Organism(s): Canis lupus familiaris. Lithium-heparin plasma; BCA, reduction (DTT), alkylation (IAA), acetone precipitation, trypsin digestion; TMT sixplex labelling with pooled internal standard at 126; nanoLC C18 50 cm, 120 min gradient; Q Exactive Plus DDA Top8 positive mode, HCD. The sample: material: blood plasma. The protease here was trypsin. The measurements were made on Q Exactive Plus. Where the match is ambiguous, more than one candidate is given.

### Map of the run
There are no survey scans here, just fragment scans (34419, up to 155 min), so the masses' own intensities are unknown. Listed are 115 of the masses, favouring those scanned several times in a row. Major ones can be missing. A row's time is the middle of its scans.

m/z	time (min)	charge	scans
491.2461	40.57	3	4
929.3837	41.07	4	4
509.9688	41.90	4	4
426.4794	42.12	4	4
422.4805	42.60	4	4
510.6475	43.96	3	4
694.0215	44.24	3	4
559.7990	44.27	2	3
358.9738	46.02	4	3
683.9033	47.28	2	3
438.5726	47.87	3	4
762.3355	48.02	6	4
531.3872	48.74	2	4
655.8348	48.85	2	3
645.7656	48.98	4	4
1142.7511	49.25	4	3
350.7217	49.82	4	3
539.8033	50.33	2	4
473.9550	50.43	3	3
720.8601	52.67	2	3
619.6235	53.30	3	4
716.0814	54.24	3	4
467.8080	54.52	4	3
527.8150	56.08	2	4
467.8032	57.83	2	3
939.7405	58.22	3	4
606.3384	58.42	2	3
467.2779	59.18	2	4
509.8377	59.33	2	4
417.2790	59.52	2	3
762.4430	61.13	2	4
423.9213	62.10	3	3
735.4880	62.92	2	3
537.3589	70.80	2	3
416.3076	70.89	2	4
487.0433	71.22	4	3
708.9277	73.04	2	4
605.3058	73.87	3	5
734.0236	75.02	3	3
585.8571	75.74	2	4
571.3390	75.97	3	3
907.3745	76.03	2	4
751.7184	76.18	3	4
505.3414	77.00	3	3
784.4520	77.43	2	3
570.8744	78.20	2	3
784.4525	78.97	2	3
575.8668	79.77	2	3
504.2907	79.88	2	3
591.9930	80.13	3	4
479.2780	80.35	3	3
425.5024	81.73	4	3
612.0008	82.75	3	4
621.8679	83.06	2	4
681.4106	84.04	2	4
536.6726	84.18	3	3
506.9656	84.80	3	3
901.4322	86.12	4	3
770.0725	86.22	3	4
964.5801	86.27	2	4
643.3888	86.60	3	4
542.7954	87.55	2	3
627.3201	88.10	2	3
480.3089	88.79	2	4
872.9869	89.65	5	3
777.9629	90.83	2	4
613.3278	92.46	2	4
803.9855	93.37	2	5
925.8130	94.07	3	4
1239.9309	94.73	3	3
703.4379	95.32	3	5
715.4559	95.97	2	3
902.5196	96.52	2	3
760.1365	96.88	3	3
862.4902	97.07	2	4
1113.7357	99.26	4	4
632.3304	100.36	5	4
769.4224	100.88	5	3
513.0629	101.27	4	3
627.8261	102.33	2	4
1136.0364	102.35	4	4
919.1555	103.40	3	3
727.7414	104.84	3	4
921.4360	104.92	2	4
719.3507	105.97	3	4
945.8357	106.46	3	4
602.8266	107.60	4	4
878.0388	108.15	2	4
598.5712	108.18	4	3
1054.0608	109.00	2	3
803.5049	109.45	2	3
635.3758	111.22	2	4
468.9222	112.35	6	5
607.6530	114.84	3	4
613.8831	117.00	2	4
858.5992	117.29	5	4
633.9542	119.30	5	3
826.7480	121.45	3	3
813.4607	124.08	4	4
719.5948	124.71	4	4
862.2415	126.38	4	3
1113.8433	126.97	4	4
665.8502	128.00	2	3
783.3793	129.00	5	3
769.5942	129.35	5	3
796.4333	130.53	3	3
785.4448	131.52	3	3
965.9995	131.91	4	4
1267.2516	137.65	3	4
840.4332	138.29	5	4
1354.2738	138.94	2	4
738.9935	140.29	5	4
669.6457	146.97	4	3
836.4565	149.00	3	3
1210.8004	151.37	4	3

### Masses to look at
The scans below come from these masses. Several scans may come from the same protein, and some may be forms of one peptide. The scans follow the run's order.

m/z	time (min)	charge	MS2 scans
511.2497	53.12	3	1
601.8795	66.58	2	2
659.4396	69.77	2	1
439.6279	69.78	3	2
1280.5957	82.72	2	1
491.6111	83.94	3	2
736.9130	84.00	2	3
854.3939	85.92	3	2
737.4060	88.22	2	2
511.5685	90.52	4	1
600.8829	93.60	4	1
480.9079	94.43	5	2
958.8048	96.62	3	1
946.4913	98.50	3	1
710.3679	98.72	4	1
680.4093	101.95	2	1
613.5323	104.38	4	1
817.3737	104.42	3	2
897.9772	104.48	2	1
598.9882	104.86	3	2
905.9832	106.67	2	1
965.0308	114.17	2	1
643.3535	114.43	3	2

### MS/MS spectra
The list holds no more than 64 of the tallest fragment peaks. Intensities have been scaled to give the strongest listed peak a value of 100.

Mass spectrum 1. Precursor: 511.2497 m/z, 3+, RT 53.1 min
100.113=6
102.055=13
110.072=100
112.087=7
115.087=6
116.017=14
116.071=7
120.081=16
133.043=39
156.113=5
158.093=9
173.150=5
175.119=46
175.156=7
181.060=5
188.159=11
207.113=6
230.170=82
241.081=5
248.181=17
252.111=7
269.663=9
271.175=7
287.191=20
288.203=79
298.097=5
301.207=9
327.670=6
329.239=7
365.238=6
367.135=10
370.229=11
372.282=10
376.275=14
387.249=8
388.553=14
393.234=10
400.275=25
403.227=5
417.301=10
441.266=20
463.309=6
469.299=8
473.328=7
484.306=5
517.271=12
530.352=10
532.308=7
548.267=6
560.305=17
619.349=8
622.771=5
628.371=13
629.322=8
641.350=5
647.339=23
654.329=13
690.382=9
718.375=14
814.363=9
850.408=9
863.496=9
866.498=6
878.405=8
First choice: [TMT6plex]-GLC[Carbamidomethyl]SAC[Carbamidomethyl]HNDLR - 99%
Protein: Sulfhydryl oxidase (QSOX1, A0A8C0PUZ8)
Identified fragments:
Imm-H: 110.072
Imm-R-NH3: 112.087
Imm-C(cam): 133.043
y1-NH3+: 158.093
y1+: 175.119
cleaved tag: 230.170
internal HN: 252.111
y2-NH3+: 271.175
b1+: 287.191
y2+: 288.203
internal C[Carbamidomethyl]H: 298.097
y5++: 327.670
internal HND: 367.135
a2+: 372.282
b2+: 400.275
y3+: 403.227
y4+: 517.271
a3+: 532.308
b3+: 560.305
b9++: 622.771
b4-H2O+: 629.322
b4+: 647.339
y5+: 654.329
a5+: 690.382
b5+: 718.375
y6+: 814.363
a6+: 850.408
b6+: 878.405

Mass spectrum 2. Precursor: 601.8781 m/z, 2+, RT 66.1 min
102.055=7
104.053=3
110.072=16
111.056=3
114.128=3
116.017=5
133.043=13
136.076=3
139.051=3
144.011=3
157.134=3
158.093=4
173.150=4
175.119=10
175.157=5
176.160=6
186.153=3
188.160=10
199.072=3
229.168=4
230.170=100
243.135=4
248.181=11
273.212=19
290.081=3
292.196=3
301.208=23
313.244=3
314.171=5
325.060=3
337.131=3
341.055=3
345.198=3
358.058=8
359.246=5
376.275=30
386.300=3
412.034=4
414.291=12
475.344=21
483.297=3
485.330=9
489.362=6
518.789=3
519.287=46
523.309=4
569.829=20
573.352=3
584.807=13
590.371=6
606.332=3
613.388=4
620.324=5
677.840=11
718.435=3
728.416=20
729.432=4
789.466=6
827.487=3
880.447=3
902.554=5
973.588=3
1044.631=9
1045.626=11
First choice: [TMT6plex]-ALAQDVK[TMT6plex] - 99%
Protein: Sulfhydryl oxidase (QSOX1, A0A8C0PUZ8)
Identified fragments:
cleaved tag: 230.170
a1+: 273.212
b1+: 301.208
y1-NH3+: 359.246
y1+: 376.275
a2+: 386.300
b2+: 414.291
y2+: 475.344
b3+: 485.330
y3+: 590.371
b4+: 613.388
y4+: 718.435
b5+: 728.416
y5+: 789.466
b6+: 827.487
y6+: 902.554

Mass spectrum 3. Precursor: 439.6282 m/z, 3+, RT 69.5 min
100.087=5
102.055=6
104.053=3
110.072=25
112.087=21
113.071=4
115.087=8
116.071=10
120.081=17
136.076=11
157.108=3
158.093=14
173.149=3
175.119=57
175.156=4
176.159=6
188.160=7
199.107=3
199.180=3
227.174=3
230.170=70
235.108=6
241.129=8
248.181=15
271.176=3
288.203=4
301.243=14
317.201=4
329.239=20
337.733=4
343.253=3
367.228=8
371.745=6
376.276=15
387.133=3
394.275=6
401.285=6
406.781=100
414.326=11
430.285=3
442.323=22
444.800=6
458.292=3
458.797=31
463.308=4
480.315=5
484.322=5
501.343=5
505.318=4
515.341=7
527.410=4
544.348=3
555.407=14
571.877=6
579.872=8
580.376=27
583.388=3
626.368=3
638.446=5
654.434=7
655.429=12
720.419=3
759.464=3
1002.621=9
First choice: [TMT6plex]-SK[TMT6plex]IEILR - 99%
Protein: Fibrinogen alpha chain (FGA, A0A8I3NBI4)
Identified fragments:
Imm-E: 102.055
Imm-R-NH3: 112.087
y1-H2O+: 157.108
y1-NH3+: 158.093
y1+: 175.119
cleaved tag: 230.170
y2-NH3+: 271.176
y2+: 288.203
b1+: 317.201
b2++: 337.733
b3++: 394.275
y3+: 401.285
b4++: 458.797
b5++: 515.341
b6++: 571.877

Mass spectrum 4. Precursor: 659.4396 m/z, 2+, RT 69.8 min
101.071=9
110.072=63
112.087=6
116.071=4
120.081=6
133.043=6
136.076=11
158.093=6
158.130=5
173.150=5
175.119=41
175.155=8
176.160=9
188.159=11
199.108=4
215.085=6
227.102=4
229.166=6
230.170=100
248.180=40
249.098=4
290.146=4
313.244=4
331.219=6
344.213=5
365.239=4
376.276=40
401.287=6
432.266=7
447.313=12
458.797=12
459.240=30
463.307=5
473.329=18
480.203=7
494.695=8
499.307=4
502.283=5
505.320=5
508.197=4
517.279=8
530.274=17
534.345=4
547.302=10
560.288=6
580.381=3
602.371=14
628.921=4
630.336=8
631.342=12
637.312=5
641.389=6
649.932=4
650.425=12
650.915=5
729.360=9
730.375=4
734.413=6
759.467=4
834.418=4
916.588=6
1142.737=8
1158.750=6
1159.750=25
First choice: unidentified

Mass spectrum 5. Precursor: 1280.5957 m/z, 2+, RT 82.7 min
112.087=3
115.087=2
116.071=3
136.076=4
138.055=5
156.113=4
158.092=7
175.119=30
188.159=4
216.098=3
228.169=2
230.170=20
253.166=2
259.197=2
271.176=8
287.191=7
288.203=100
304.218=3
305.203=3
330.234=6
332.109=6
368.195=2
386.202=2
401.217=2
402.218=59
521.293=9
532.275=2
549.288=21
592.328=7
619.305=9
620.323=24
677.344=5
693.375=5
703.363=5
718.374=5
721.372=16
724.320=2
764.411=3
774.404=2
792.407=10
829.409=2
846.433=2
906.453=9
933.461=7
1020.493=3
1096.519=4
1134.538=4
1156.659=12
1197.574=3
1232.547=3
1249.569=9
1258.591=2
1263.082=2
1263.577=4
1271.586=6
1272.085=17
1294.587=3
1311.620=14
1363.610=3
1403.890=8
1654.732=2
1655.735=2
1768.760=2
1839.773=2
First choice: [TMT6plex]-GDFATANNNDNTYSQVSEDLR - 99%
Protein: Fibrinogen alpha chain (FGA, A0A8I3NBI4)
Identified fragments:
Imm-R-NH3: 112.087
Imm-Y: 136.076
y1-NH3+: 158.092
y1+: 175.119
internal NT: 216.098
cleaved tag: 230.170
a1+: 259.197
y2-NH3+: 271.176
b1+: 287.191
y2+: 288.203
internal SED: 332.109
y3-NH3+: 386.202
b2+: 402.218
a3+: 521.293
y4+: 532.275
b3+: 549.288
a4+: 592.328
y5+: 619.305
b4+: 620.323
a5+: 693.375
b5-H2O+: 703.363
y6+: 718.374
b5+: 721.372
a6+: 764.411
b6-H2O+: 774.404
b6+: 792.407
y7-NH3+: 829.409
y7+: 846.433
b7+: 906.453
y8+: 933.461
b8+: 1020.493
y9+: 1096.519
b9+: 1134.538
y10+: 1197.574
b10-NH3+: 1232.547
b10+: 1249.569
prec-H2O++: 1271.586
prec-NH3++: 1272.085
y11-NH3+: 1294.587
y11+: 1311.620
b11+: 1363.610
y14+: 1654.732
y14+ 13C: 1655.735
y15+: 1768.760

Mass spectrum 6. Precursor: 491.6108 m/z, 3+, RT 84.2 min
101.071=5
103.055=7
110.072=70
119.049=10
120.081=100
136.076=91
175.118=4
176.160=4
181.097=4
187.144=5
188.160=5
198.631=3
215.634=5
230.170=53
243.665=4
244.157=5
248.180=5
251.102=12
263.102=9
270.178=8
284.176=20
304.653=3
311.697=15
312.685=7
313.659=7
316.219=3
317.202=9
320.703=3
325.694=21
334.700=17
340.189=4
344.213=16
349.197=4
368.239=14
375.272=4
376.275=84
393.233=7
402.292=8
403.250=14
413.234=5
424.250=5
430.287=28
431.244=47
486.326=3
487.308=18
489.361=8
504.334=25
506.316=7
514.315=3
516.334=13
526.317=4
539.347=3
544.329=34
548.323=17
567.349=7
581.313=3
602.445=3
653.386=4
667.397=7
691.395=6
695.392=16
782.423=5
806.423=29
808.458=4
First choice: [TMT6plex]-NSLFDYQK[TMT6plex] - 99%
Protein: Fibrinogen alpha chain (FGA, A0A8I3NBI4)
Identified fragments:
Imm-Q: 101.071
Imm-F: 120.081
Imm-Y: 136.076
cleaved tag: 230.170
y2-NH3++: 244.157
internal FD: 263.102
a1+: 316.219
b1+: 344.213
y1+: 376.275
a2+: 403.250
b2-H2O+: 413.234
b2+: 431.244
y2-H2O+: 486.326
y2-NH3+: 487.308
y2+: 504.334
a3+: 516.334
b3-H2O+: 526.317
b3+: 544.329
y3+: 667.397
b4+: 691.395
y4+: 782.423
b5+: 806.423

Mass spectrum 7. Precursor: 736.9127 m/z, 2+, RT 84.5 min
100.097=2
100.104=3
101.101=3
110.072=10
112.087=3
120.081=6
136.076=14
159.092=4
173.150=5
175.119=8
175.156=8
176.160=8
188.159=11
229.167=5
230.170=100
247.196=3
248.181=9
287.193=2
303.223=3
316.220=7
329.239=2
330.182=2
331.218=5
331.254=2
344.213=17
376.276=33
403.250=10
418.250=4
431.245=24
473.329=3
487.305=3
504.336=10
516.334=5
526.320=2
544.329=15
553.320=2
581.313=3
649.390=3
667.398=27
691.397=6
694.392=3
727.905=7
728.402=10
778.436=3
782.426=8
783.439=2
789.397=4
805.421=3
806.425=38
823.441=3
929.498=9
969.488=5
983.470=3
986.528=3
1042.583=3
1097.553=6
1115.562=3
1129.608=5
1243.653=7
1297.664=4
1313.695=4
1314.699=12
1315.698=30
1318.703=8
Same neutral mass as scan 6, at another charge and at about the same time. Recurring here: scan 6's b2+, b3+, b4+, b5+, y1+, y2+, y3+ and y4+.
First choice: [TMT6plex]-NSLFDYQK[TMT6plex] - 99%
Protein: Fibrinogen alpha chain (FGA, A0A8I3NBI4)
Identified fragments:
Imm-F: 120.081
Imm-Y: 136.076
cleaved tag: 230.170
a1+: 316.220
b1+: 344.213
y1+: 376.276
a2+: 403.250
b2+: 431.245
y2-NH3+: 487.305
y2+: 504.336
a3+: 516.334
b3-H2O+: 526.320
b3+: 544.329
y3-H2O+: 649.390
y3+: 667.398
b4+: 691.397
prec-H2O++: 727.905
prec-NH3++: 728.402
y4+: 782.426
b5-NH3+: 789.397
b5+: 806.425
y5+: 929.498
b6+: 969.488
y6+: 1042.583
b7+: 1097.553
y7+: 1129.608

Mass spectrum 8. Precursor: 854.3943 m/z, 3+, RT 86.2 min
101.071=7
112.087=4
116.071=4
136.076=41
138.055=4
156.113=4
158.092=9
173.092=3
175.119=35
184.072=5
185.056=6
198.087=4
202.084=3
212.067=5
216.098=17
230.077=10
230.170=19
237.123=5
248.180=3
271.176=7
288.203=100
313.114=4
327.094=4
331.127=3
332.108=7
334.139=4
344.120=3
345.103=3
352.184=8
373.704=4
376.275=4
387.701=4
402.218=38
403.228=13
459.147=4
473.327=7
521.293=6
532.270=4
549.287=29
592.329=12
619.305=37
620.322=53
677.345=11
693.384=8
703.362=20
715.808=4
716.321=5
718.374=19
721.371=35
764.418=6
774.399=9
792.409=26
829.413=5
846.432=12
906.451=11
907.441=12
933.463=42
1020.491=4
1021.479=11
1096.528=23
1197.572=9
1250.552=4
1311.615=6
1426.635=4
First choice: [TMT6plex]-GDFATANN[Deamidated]NDNTYSQVSEDLR - 50%; [TMT6plex]-GDFATANNN[Deamidated]DNTYSQVSEDLR - 30%; [TMT6plex]-GDFATAN[Deamidated]NNDNTYSQVSEDLR - 15%
Protein: Fibrinogen alpha chain (FGA, A0A8I3NBI4)
Identified fragments, assuming the first:
Imm-Q: 101.071
Imm-R-NH3: 112.087
Imm-Y: 136.076
y1-NH3+: 158.092
internal AT: 173.092
y1+: 175.119
internal NT-H2O: 198.087
internal NN[Deamidated]-CO: 202.084
internal NT: 216.098
internal NN[Deamidated]: 230.077
cleaved tag: 230.170
y2-NH3+: 271.176
y2+: 288.203
internal DNT-H2O: 313.114
internal DNT: 331.127
internal SED: 332.108
internal DFA: 334.139
internal NN[Deamidated]N: 344.120
internal N[Deamidated]ND: 345.103
b2+: 402.218
y3+: 403.228
internal NN[Deamidated]ND: 459.147
a3+: 521.293
y4+: 532.270
b3+: 549.287
a4+: 592.329
y5+: 619.305
b4+: 620.322
b5-H2O+: 703.362
y6+: 718.374
b5+: 721.371
a6+: 764.418
b6-H2O+: 774.399
b6+: 792.409
y7+: 846.432
b7+: 906.451
y8+: 933.463
b8+: 1021.479
y9+: 1096.528
y10+: 1197.572
b10+: 1250.552
y11+: 1311.615
y12+: 1426.635

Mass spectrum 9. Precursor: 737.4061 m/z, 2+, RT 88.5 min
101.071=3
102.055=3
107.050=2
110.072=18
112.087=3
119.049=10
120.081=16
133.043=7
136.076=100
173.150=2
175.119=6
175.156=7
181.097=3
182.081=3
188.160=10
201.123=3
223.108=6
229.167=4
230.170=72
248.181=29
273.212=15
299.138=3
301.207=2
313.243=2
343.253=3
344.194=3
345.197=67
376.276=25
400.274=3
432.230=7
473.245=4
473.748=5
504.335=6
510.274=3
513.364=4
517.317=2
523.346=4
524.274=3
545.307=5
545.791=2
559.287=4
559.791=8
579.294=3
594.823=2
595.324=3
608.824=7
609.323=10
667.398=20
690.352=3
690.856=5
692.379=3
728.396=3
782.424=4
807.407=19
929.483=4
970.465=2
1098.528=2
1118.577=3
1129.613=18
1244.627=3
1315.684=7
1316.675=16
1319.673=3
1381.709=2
Against scan 7, the neutral mass is about 0.99 Da heavier. Shared peaks include that scan's y1+, y2+, y3+, y4+, y5+ and y7+. Shifted by that mass: that scan's b1+ to 345.197, b2+ to 432.230, b3+ to 545.307, b4+ to 692.379, b5+ to 807.407.
First choice: [TMT6plex]-N[Deamidated]SLFDYQK[TMT6plex] - 99%
Protein: Fibrinogen alpha chain (FGA, A0A8I3NBI4)
Identified fragments:
Imm-Q: 101.071
Imm-F: 120.081
Imm-Y: 136.076
internal SL: 201.123
cleaved tag: 230.170
b1+: 345.197
y1+: 376.276
b2+: 432.230
y2+: 504.335
a3+: 517.317
b3+: 545.307
y3+: 667.398
b4+: 692.379
prec-H2O++: 728.396
y4+: 782.424
b5+: 807.407
y5+: 929.483
b6+: 970.465
b7+: 1098.528
y7+: 1129.613

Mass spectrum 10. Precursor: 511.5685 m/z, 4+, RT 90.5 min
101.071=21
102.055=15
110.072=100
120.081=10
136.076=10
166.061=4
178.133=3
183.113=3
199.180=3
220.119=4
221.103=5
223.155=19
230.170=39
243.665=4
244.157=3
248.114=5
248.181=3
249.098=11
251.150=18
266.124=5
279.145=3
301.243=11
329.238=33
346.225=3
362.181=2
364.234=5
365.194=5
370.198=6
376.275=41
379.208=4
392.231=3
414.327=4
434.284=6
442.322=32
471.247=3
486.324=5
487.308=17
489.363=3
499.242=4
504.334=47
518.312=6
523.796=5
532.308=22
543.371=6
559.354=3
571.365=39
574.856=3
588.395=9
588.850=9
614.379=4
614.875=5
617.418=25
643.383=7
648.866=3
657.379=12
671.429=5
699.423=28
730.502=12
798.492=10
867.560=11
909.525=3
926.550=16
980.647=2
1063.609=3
First choice: [TMT6plex]-VLEQVQHIHLLQK[TMT6plex] - 99%
Protein: Fibrinogen alpha chain (FGA, A0A8I3NBI4)
Identified fragments:
Imm-Q: 101.071
Imm-E: 102.055
Imm-H: 110.072
internal HI-CO: 223.155
cleaved tag: 230.170
y2-NH3++: 244.157
internal HI: 251.150
internal QH: 266.124
a1+: 301.243
b1+: 329.238
internal IHL: 364.234
internal VQH: 365.194
y1+: 376.275
internal QHI: 379.208
a2+: 414.327
y5++: 434.284
b2+: 442.322
y2-H2O+: 486.324
y2-NH3+: 487.308
y2+: 504.334
b7-NH3++: 523.796
b7++: 532.308
a3+: 543.371
y7++: 559.354
b3+: 571.365
b8++: 588.850
y8-NH3++: 614.875
y3+: 617.418
b9-NH3++: 648.866
b9++: 657.379
a4+: 671.429
b4+: 699.423
y4+: 730.502
b5+: 798.492
y5+: 867.560
b6-NH3+: 909.525
b6+: 926.550
y6+: 980.647
b7+: 1063.609

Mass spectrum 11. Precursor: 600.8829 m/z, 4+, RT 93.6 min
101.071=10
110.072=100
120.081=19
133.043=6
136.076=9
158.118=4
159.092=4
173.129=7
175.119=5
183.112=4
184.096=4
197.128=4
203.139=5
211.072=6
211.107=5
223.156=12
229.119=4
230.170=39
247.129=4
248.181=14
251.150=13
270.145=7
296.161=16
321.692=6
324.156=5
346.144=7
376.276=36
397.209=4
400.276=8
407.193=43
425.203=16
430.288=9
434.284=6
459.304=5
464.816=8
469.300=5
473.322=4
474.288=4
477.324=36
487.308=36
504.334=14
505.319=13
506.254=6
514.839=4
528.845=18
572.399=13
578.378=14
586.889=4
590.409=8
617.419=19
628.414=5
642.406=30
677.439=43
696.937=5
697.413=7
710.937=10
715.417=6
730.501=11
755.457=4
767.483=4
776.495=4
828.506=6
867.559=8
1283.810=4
Compared with scan 10, the neutral mass is about 357.26 Da heavier. Recurring here: that scan's y1+, y2+, y3+, y4+, y5+ and y5++. Shifted by that mass, divided by the ion's charge: scan 10's b6+ to 1283.810 (b7+ here), b7++ to 710.937 (b8++ here), b8++ to 767.483 (b9++ here).
First choice: [TMT6plex]-K[TMT6plex]VLEQVQHIHLLQK[TMT6plex] - 99%
Protein: Fibrinogen alpha chain (FGA, A0A8I3NBI4)
Identified fragments:
Imm-Q: 101.071
Imm-H: 110.072
internal HI-CO: 223.156
cleaved tag: 230.170
internal HI: 251.150
y1+: 376.276
y5++: 434.284
b4++: 464.816
y2-NH3+: 487.308
y2+: 504.334
b5++: 528.845
b6++: 578.378
y3+: 617.419
b7++: 642.406
b8++: 710.937
y4+: 730.501
b9++: 767.483
y5+: 867.559
b7+: 1283.810

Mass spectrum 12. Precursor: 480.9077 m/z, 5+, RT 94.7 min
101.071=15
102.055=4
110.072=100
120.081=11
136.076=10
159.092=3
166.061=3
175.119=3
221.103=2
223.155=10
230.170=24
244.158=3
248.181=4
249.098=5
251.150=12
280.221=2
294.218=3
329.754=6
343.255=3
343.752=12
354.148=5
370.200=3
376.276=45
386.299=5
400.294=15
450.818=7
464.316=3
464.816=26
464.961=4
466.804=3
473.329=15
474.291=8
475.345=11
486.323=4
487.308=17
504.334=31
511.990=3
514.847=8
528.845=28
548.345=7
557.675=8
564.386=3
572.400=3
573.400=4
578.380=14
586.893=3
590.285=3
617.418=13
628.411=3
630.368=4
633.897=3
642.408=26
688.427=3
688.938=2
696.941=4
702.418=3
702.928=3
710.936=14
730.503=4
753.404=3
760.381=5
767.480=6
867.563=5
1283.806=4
The same neutral mass as scan 11, in a different charge state. The peaks in common include that scan's b7++, b8++, b9++, y1+, y2+, y3+, y4+ and y5+.
First choice: [TMT6plex]-K[TMT6plex]VLEQVQHIHLLQK[TMT6plex] - 99%
Protein: Fibrinogen alpha chain (FGA, A0A8I3NBI4)
Identified fragments:
Imm-Q: 101.071
Imm-E: 102.055
Imm-H: 110.072
internal HI-CO: 223.155
cleaved tag: 230.170
y2-NH3++: 244.158
internal HI: 251.150
b1++: 294.218
b2++: 343.752
y1+: 376.276
b3++: 400.294
b4++: 464.816
b8+++: 474.291
y2-H2O+: 486.323
y2-NH3+: 487.308
y2+: 504.334
b9+++: 511.990
b5++: 528.845
b10+++: 557.675
b6++: 578.380
y3+: 617.418
b7-NH3++: 633.897
b7++: 642.408
b8-NH3++: 702.418
b8++: 710.936
y4+: 730.503
b9++: 767.480
y5+: 867.563
b7+: 1283.806

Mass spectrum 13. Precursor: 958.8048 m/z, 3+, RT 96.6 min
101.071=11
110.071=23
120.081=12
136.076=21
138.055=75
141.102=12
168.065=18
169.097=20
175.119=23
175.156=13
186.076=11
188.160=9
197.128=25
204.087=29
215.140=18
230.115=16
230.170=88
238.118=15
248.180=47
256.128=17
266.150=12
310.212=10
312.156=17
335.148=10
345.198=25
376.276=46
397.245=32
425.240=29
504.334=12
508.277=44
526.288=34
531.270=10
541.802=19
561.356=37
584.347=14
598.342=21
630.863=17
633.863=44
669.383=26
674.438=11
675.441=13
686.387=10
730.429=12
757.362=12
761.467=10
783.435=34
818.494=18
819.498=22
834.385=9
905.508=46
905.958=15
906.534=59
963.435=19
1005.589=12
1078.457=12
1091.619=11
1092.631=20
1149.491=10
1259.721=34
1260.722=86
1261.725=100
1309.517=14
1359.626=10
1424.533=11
First choice: [TMT6plex]-DWRPALNLAALDC[Carbamidomethyl]ADETNNAVC[Carbamidomethyl]R - 99%
Protein: Sulfhydryl oxidase (QSOX1, A0A8C0PUZ8)
Identified fragments:
y1+: 175.119
cleaved tag: 230.170
y2+: 335.148
b1+: 345.198
b2+: 531.270
b7++: 541.802
b8++: 598.342
b9++: 633.863
b10++: 669.383
b12++: 783.435
y7+: 834.385
y8+: 963.435
y9+: 1078.457
y10+: 1149.491
y11+: 1309.517
y12+: 1424.533

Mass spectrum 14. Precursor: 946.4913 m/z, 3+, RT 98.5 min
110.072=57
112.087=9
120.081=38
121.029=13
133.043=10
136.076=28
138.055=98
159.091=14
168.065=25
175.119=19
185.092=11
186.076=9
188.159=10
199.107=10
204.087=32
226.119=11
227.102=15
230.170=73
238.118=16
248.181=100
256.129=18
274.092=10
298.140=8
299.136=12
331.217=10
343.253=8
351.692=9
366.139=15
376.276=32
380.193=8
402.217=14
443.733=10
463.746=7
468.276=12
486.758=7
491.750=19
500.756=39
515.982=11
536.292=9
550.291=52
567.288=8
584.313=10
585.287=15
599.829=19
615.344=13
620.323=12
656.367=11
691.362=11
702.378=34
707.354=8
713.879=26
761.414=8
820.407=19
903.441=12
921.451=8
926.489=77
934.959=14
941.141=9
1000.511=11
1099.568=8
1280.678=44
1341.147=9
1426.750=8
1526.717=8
First choice: [TMT6plex]-THFSPSNVVLDMPSAVPGPQMGALR - 99%
Protein: Sulfhydryl oxidase (QSOX1, A0A8C0PUZ8)
Identified fragments:
Imm-H: 110.072
Imm-R-NH3: 112.087
Imm-F: 120.081
y1+: 175.119
internal SP: 185.092
internal PQ: 226.119
cleaved tag: 230.170
internal PSA-H2O: 238.118
internal PSA: 256.129
internal PSN: 299.136
b1+: 331.217
b4++: 351.692
internal PGPQ: 380.193
b6++: 443.733
y9++: 463.746
b2+: 468.276
b7-H2O++: 491.750
b7++: 500.756
b8++: 550.291
b9++: 599.829
b3+: 615.344
b10++: 656.367
b4+: 702.378
b11++: 713.879
y9+: 926.489
b7+: 1000.511
b8+: 1099.568
y13+: 1280.678
b11+: 1426.750

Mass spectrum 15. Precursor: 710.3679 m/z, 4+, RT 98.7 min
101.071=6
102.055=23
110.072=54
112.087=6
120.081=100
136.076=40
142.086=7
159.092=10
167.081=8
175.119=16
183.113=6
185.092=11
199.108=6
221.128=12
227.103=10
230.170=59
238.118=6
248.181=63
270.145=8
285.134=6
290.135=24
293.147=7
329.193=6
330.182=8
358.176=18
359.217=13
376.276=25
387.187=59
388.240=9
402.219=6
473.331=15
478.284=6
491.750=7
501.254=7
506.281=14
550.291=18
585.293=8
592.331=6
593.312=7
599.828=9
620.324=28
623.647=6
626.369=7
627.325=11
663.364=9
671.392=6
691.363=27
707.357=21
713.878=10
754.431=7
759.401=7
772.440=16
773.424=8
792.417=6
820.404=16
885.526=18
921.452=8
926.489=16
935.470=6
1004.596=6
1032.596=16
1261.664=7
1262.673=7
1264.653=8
First choice: [TMT6plex]-THFSPSNVVLDMPSAVPGPQMGALR picked at isotope +1 - 30%; none of these - 70%
Protein: Sulfhydryl oxidase (QSOX1, A0A8C0PUZ8), if the peptide is right
Identified fragments:
Imm-Q: 101.071
Imm-H: 110.072
Imm-R-NH3: 112.087
Imm-F: 120.081
y1+: 175.119
cleaved tag: 230.170
b7-H2O++: 491.750
b8++: 550.291
b9++: 599.828
b11++: 713.878
y9+: 926.489
y13-H2O+: 1262.673

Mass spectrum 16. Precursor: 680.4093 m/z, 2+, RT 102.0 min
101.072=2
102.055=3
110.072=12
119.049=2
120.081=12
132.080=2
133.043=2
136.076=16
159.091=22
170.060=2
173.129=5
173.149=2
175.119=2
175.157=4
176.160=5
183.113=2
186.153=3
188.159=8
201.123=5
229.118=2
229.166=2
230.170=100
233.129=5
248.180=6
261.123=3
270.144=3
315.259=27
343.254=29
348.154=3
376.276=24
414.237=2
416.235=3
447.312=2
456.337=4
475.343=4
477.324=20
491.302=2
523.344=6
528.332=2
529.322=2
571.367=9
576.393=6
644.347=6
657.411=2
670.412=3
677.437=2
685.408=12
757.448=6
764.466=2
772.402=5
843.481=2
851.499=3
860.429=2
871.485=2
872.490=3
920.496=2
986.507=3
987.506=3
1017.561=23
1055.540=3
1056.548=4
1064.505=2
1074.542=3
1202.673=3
First choice: [TMT6plex]-IPYSFFK[TMT6plex] - 90%
Protein: Sulfhydryl oxidase (QSOX1, A0A8C0PUZ8)
Identified fragments:
Imm-F: 120.081
Imm-Y: 136.076
cleaved tag: 230.170
a1+: 315.259
b1+: 343.254
internal PYS: 348.154
y1+: 376.276
y2+: 523.344
y3+: 670.412
y4+: 757.448
y6+: 1017.561
Likely interfering peptide: [TMT6plex]-LLDNWDSLSSTVTK[TMT6plex]/3 at m/z 679.71, with b2+ 456.337, y2+ 477.324, b3+ 571.367, y3+ 576.393, y4+ 677.437, b4+ 685.408, y5+ 764.466, y6+ 851.499, b5+ 871.485

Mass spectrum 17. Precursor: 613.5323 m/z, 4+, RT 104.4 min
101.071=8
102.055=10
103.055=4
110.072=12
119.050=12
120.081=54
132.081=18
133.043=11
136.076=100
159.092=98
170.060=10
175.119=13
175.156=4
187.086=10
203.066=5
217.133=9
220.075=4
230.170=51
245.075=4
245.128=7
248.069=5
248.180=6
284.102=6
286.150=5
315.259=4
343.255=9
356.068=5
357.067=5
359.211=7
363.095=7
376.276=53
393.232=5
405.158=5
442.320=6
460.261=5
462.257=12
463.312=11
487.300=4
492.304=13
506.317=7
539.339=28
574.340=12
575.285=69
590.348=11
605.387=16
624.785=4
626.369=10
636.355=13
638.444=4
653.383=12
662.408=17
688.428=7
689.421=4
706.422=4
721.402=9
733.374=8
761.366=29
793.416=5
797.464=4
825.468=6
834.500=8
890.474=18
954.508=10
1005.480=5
First choice: [TMT6plex]-ETDWPFC[Carbamidomethyl]SDEDWNYK[TMT6plex] picked at isotope +1 - 99%
Protein: Fibrinogen alpha chain (FGA, A0A8I3NBI4)
Identified fragments:
Imm-E: 102.055
Imm-F: 120.081
Imm-C(cam): 133.043
Imm-Y: 136.076
Imm-W: 159.092
internal SD: 203.066
internal PF-CO: 217.133
internal C[Carbamidomethyl]S-CO: 220.075
cleaved tag: 230.170
internal DE: 245.075
internal PF: 245.128
internal C[Carbamidomethyl]S: 248.069
b1+: 359.211
internal C[Carbamidomethyl]SD: 363.095
y1+: 376.276
internal PFC[Carbamidomethyl]: 405.158
b2+: 460.261
y2+: 539.339
b3+: 575.285
y3-NH3+: 636.355
y3+: 653.383
a4+: 733.374
b4+: 761.366
b6+: 1005.480

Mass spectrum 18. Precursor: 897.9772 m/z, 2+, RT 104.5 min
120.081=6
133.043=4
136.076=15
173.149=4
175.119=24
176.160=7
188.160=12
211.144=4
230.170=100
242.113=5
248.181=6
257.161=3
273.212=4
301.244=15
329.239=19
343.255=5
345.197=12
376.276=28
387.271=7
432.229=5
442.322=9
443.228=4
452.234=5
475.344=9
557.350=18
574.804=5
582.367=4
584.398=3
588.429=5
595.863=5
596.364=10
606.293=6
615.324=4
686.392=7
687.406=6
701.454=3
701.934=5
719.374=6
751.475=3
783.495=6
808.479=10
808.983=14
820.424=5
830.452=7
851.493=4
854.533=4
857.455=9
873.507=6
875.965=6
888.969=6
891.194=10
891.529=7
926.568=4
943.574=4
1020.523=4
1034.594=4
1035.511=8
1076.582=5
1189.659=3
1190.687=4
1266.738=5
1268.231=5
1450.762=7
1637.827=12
First choice: [TMT6plex]-DSSSLTTNIMELVR - 99%
Protein: Fibrinogen alpha chain (FGA, A0A8I3NBI4)
Identified fragments:
y1+: 175.119
cleaved tag: 230.170
y2-NH3+: 257.161
b1+: 345.197
y3+: 387.271
b2+: 432.229
b4+: 606.293
b5+: 719.374
b6+: 820.424
y7-NH3+: 857.455
prec-H2O++: 888.969
b8+: 1035.511
y9+: 1076.582
y10+: 1189.659
y13+: 1450.762

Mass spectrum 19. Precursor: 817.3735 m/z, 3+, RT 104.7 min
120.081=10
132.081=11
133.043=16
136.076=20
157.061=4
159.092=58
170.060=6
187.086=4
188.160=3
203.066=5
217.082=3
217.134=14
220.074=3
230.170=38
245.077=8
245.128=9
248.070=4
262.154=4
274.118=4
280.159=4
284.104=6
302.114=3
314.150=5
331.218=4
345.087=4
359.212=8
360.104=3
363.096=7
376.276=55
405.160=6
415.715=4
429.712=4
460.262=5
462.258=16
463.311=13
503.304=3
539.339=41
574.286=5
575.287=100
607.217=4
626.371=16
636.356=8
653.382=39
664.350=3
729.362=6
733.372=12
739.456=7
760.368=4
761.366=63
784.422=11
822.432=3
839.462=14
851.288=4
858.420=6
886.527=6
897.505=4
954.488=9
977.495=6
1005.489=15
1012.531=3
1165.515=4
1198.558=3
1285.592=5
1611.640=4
First choice: [TMT6plex]-ETDWPFC[Carbamidomethyl]SDEDWNYK[TMT6plex] - 99%
Protein: Fibrinogen alpha chain (FGA, A0A8I3NBI4)
Identified fragments:
Imm-F: 120.081
Imm-C(cam): 133.043
Imm-Y: 136.076
Imm-W: 159.092
internal SD: 203.066
internal TD: 217.082
internal PF-CO: 217.134
internal C[Carbamidomethyl]S-CO: 220.074
cleaved tag: 230.170
internal DE: 245.077
internal PF: 245.128
internal C[Carbamidomethyl]S: 248.070
internal DW-CO: 274.118
internal DW: 302.114
a1+: 331.218
internal C[Carbamidomethyl]SD-H2O: 345.087
b1+: 359.212
internal DED: 360.104
internal C[Carbamidomethyl]SD: 363.096
y1+: 376.276
internal PFC[Carbamidomethyl]: 405.160
b2+: 460.262
y2+: 539.339
b3+: 575.287
internal PFC[Carbamidomethyl]SD: 607.217
y3-NH3+: 636.356
y3+: 653.382
a4+: 733.372
b4+: 761.366
y4-NH3+: 822.432
y4+: 839.462
b5+: 858.420
y5+: 954.488
a6+: 977.495
b6+: 1005.489
b7+: 1165.515
y7+: 1198.558
y8+: 1285.592
b11+: 1611.640

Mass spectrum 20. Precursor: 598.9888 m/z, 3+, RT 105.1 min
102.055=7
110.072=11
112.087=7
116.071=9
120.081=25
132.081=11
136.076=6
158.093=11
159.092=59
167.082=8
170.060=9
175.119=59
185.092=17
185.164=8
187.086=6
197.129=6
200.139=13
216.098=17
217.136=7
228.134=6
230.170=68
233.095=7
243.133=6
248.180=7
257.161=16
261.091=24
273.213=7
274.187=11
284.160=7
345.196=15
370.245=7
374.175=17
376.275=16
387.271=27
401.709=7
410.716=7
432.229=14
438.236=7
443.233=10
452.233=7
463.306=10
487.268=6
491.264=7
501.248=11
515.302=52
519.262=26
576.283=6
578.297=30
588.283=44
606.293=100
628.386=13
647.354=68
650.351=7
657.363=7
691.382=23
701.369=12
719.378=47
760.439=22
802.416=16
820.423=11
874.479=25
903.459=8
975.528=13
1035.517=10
The same neutral mass as scan 18, in a different charge state. Shared peaks include that scan's b1+, b2+, b4+, b5+, b6+, b8+, y1+ and y3+.
First choice: [TMT6plex]-DSSSLTTNIMELVR - 99%
Protein: Fibrinogen alpha chain (FGA, A0A8I3NBI4)
Identified fragments:
Imm-E: 102.055
Imm-R-NH3: 112.087
y1-NH3+: 158.093
y1+: 175.119
internal NI-CO: 200.139
internal TN: 216.098
internal NI: 228.134
cleaved tag: 230.170
internal ME-CO: 233.095
internal EL: 243.133
y2-NH3+: 257.161
internal ME: 261.091
y2+: 274.187
b1+: 345.196
y3-NH3+: 370.245
internal IME: 374.175
y3+: 387.271
b2+: 432.229
a3+: 491.264
b3-H2O+: 501.248
b3+: 519.262
a4+: 578.297
b4-H2O+: 588.283
b4+: 606.293
y5+: 647.354
a5+: 691.382
b5-H2O+: 701.369
b5+: 719.378
y6+: 760.439
b6-H2O+: 802.416
b6+: 820.423
y7+: 874.479
b7-H2O+: 903.459
y8+: 975.528
b8+: 1035.517

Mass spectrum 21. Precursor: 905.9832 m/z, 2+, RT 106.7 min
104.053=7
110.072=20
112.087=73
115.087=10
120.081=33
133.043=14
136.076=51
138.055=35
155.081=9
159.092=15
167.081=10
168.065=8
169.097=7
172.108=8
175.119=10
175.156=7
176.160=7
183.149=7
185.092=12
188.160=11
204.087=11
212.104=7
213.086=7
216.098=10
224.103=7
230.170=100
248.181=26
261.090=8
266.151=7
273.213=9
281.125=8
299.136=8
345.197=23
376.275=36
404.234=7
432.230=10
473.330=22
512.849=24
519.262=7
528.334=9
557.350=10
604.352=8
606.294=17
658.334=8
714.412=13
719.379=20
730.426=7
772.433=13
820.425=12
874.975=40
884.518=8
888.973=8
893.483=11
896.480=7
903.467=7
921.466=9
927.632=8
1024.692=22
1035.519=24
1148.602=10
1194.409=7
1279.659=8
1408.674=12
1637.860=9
Against scan 20, this peptide measures about 16.01 Da heavier. The peaks in common include scan 20's b1+, b2+, b3+, b4+, b5+, b6+, b8+ and y1+.
First choice: [TMT6plex]-DSSSLTTNIM[Oxidation]ELVR - 90%
Protein: Fibrinogen alpha chain (FGA, A0A8I3NBI4)
Identified fragments:
Imm-M: 104.053
Imm-R-NH3: 112.087
y1+: 175.119
cleaved tag: 230.170
b1+: 345.197
a2+: 404.234
b2+: 432.230
b3+: 519.262
b4+: 606.294
b5+: 719.379
b6+: 820.425
a7+: 893.483
b7-H2O+: 903.467
b7+: 921.466
b8+: 1035.519
b9+: 1148.602

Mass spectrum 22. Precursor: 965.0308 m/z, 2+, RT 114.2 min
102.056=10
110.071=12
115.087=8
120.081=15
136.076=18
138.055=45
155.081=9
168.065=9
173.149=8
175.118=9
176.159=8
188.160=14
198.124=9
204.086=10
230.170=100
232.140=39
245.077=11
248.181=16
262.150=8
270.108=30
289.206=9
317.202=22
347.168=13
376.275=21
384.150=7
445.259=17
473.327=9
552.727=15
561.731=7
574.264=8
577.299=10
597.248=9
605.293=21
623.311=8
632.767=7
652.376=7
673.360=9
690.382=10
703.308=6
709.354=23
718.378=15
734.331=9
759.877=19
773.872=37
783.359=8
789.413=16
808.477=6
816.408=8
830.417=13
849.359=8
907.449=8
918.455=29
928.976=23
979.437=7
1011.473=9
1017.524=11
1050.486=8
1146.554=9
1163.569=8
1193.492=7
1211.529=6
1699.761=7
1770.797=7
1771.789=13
First choice: [TMT6plex]-NDDEYLALIFEK[TMT6plex] picked at isotope +1 - 70%; none of these - 30%
Protein: Sulfhydryl oxidase (QSOX1, A0A8C0PUZ8), if the peptide is right
Identified fragments:
Imm-E: 102.056
Imm-F: 120.081
Imm-Y: 136.076
cleaved tag: 230.170
y1+: 376.275
b3+: 574.264
y3+: 652.376
b4+: 703.308
b6+: 979.437
b7+: 1050.486
b8-NH3+: 1146.554
b8+: 1163.569

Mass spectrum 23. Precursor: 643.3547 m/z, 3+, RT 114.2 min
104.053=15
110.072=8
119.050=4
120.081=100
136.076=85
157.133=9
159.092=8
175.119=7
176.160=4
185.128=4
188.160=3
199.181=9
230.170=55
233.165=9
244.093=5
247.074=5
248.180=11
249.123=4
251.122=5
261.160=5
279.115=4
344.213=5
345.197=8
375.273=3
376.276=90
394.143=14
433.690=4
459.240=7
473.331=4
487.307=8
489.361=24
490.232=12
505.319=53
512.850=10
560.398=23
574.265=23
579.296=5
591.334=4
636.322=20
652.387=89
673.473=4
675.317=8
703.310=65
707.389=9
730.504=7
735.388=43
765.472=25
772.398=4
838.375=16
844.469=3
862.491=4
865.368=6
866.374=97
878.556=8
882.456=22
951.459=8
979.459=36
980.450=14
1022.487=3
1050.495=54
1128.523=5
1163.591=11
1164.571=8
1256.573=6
First choice: [TMT6plex]-NDDEYLALIFEK[TMT6plex] - 99%
Protein: Sulfhydryl oxidase (QSOX1, A0A8C0PUZ8)
Identified fragments:
Imm-F: 120.081
Imm-Y: 136.076
internal LA-CO: 157.133
internal LA: 185.128
cleaved tag: 230.170
internal IF-CO: 233.165
internal IF: 261.160
b1+: 344.213
y1+: 376.276
b2+: 459.240
y2-H2O+: 487.307
y2+: 505.319
b3+: 574.265
y3+: 652.387
a4+: 675.317
b4+: 703.310
y4+: 765.472
a5+: 838.375
b5+: 866.374
y5+: 878.556
a6+: 951.459
b6+: 979.459
b7+: 1050.495
Likely interfering peptide: [TMT6plex]-DYAGVFMDAGLALK[TMT6plex]/3 at m/z 643.69, with y2+ 489.361, y3+ 560.398, b3+ 579.296, b4+ 636.322, y5+ 730.504, b5+ 735.388, b6+ 882.456, b8+ 1128.523

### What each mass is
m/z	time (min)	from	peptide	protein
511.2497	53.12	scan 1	[TMT6plex]-GLC[Carbamidomethyl]SAC[Carbamidomethyl]HNDLR	QSOX1
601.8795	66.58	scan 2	[TMT6plex]-ALAQDVK[TMT6plex]	QSOX1
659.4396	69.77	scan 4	unassigned	-
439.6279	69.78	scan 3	[TMT6plex]-SK[TMT6plex]IEILR	FGA
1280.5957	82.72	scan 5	[TMT6plex]-GDFATANNNDNTYSQVSEDLR	FGA
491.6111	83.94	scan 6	[TMT6plex]-NSLFDYQK[TMT6plex]	FGA
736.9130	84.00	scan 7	[TMT6plex]-NSLFDYQK[TMT6plex]	FGA
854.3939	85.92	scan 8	[TMT6plex]-GDFATANN[Deamidated]NDNTYSQVSEDLR (site uncertain)	FGA
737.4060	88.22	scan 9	[TMT6plex]-N[Deamidated]SLFDYQK[TMT6plex]	FGA
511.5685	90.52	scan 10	[TMT6plex]-VLEQVQHIHLLQK[TMT6plex]	FGA
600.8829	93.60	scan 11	[TMT6plex]-K[TMT6plex]VLEQVQHIHLLQK[TMT6plex]	FGA
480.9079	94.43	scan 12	[TMT6plex]-K[TMT6plex]VLEQVQHIHLLQK[TMT6plex]	FGA
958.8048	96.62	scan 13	[TMT6plex]-DWRPALNLAALDC[Carbamidomethyl]ADETNNAVC[Carbamidomethyl]R	QSOX1
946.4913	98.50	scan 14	[TMT6plex]-THFSPSNVVLDMPSAVPGPQMGALR	QSOX1
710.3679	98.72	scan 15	[TMT6plex]-THFSPSNVVLDMPSAVPGPQMGALR picked at isotope +1 (only a guess)	QSOX1, if the peptide is right
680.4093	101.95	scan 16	[TMT6plex]-IPYSFFK[TMT6plex]	QSOX1
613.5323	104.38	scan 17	[TMT6plex]-ETDWPFC[Carbamidomethyl]SDEDWNYK[TMT6plex] picked at isotope +1	FGA
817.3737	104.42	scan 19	[TMT6plex]-ETDWPFC[Carbamidomethyl]SDEDWNYK[TMT6plex]	FGA
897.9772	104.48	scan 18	[TMT6plex]-DSSSLTTNIMELVR	FGA
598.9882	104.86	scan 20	[TMT6plex]-DSSSLTTNIMELVR	FGA
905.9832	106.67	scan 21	[TMT6plex]-DSSSLTTNIM[Oxidation]ELVR	FGA
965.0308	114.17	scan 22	[TMT6plex]-NDDEYLALIFEK[TMT6plex] picked at isotope +1 (uncertain)	QSOX1, if the peptide is right
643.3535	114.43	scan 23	[TMT6plex]-NDDEYLALIFEK[TMT6plex]	QSOX1

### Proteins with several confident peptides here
- Scans 1, 2, 13, 14, 16 and 23: 6 peptides of Sulfhydryl oxidase (QSOX1, A0A8C0PUZ8). These scans cover residues 80-109, 181-192, 364-370, 505-515 and 531-555 of its 740 residues. Scans 15 and 22 may belong here too.
- Scans 3, 5, 6, 7, 8, 9, 10, 11, 12, 17, 18, 19, 20 and 21: 7 peptides of Fibrinogen alpha chain (FGA, A0A8I3NBI4). These scans cover residues 49-63, 90-97, 101-142 and 144-157 of its 907 residues.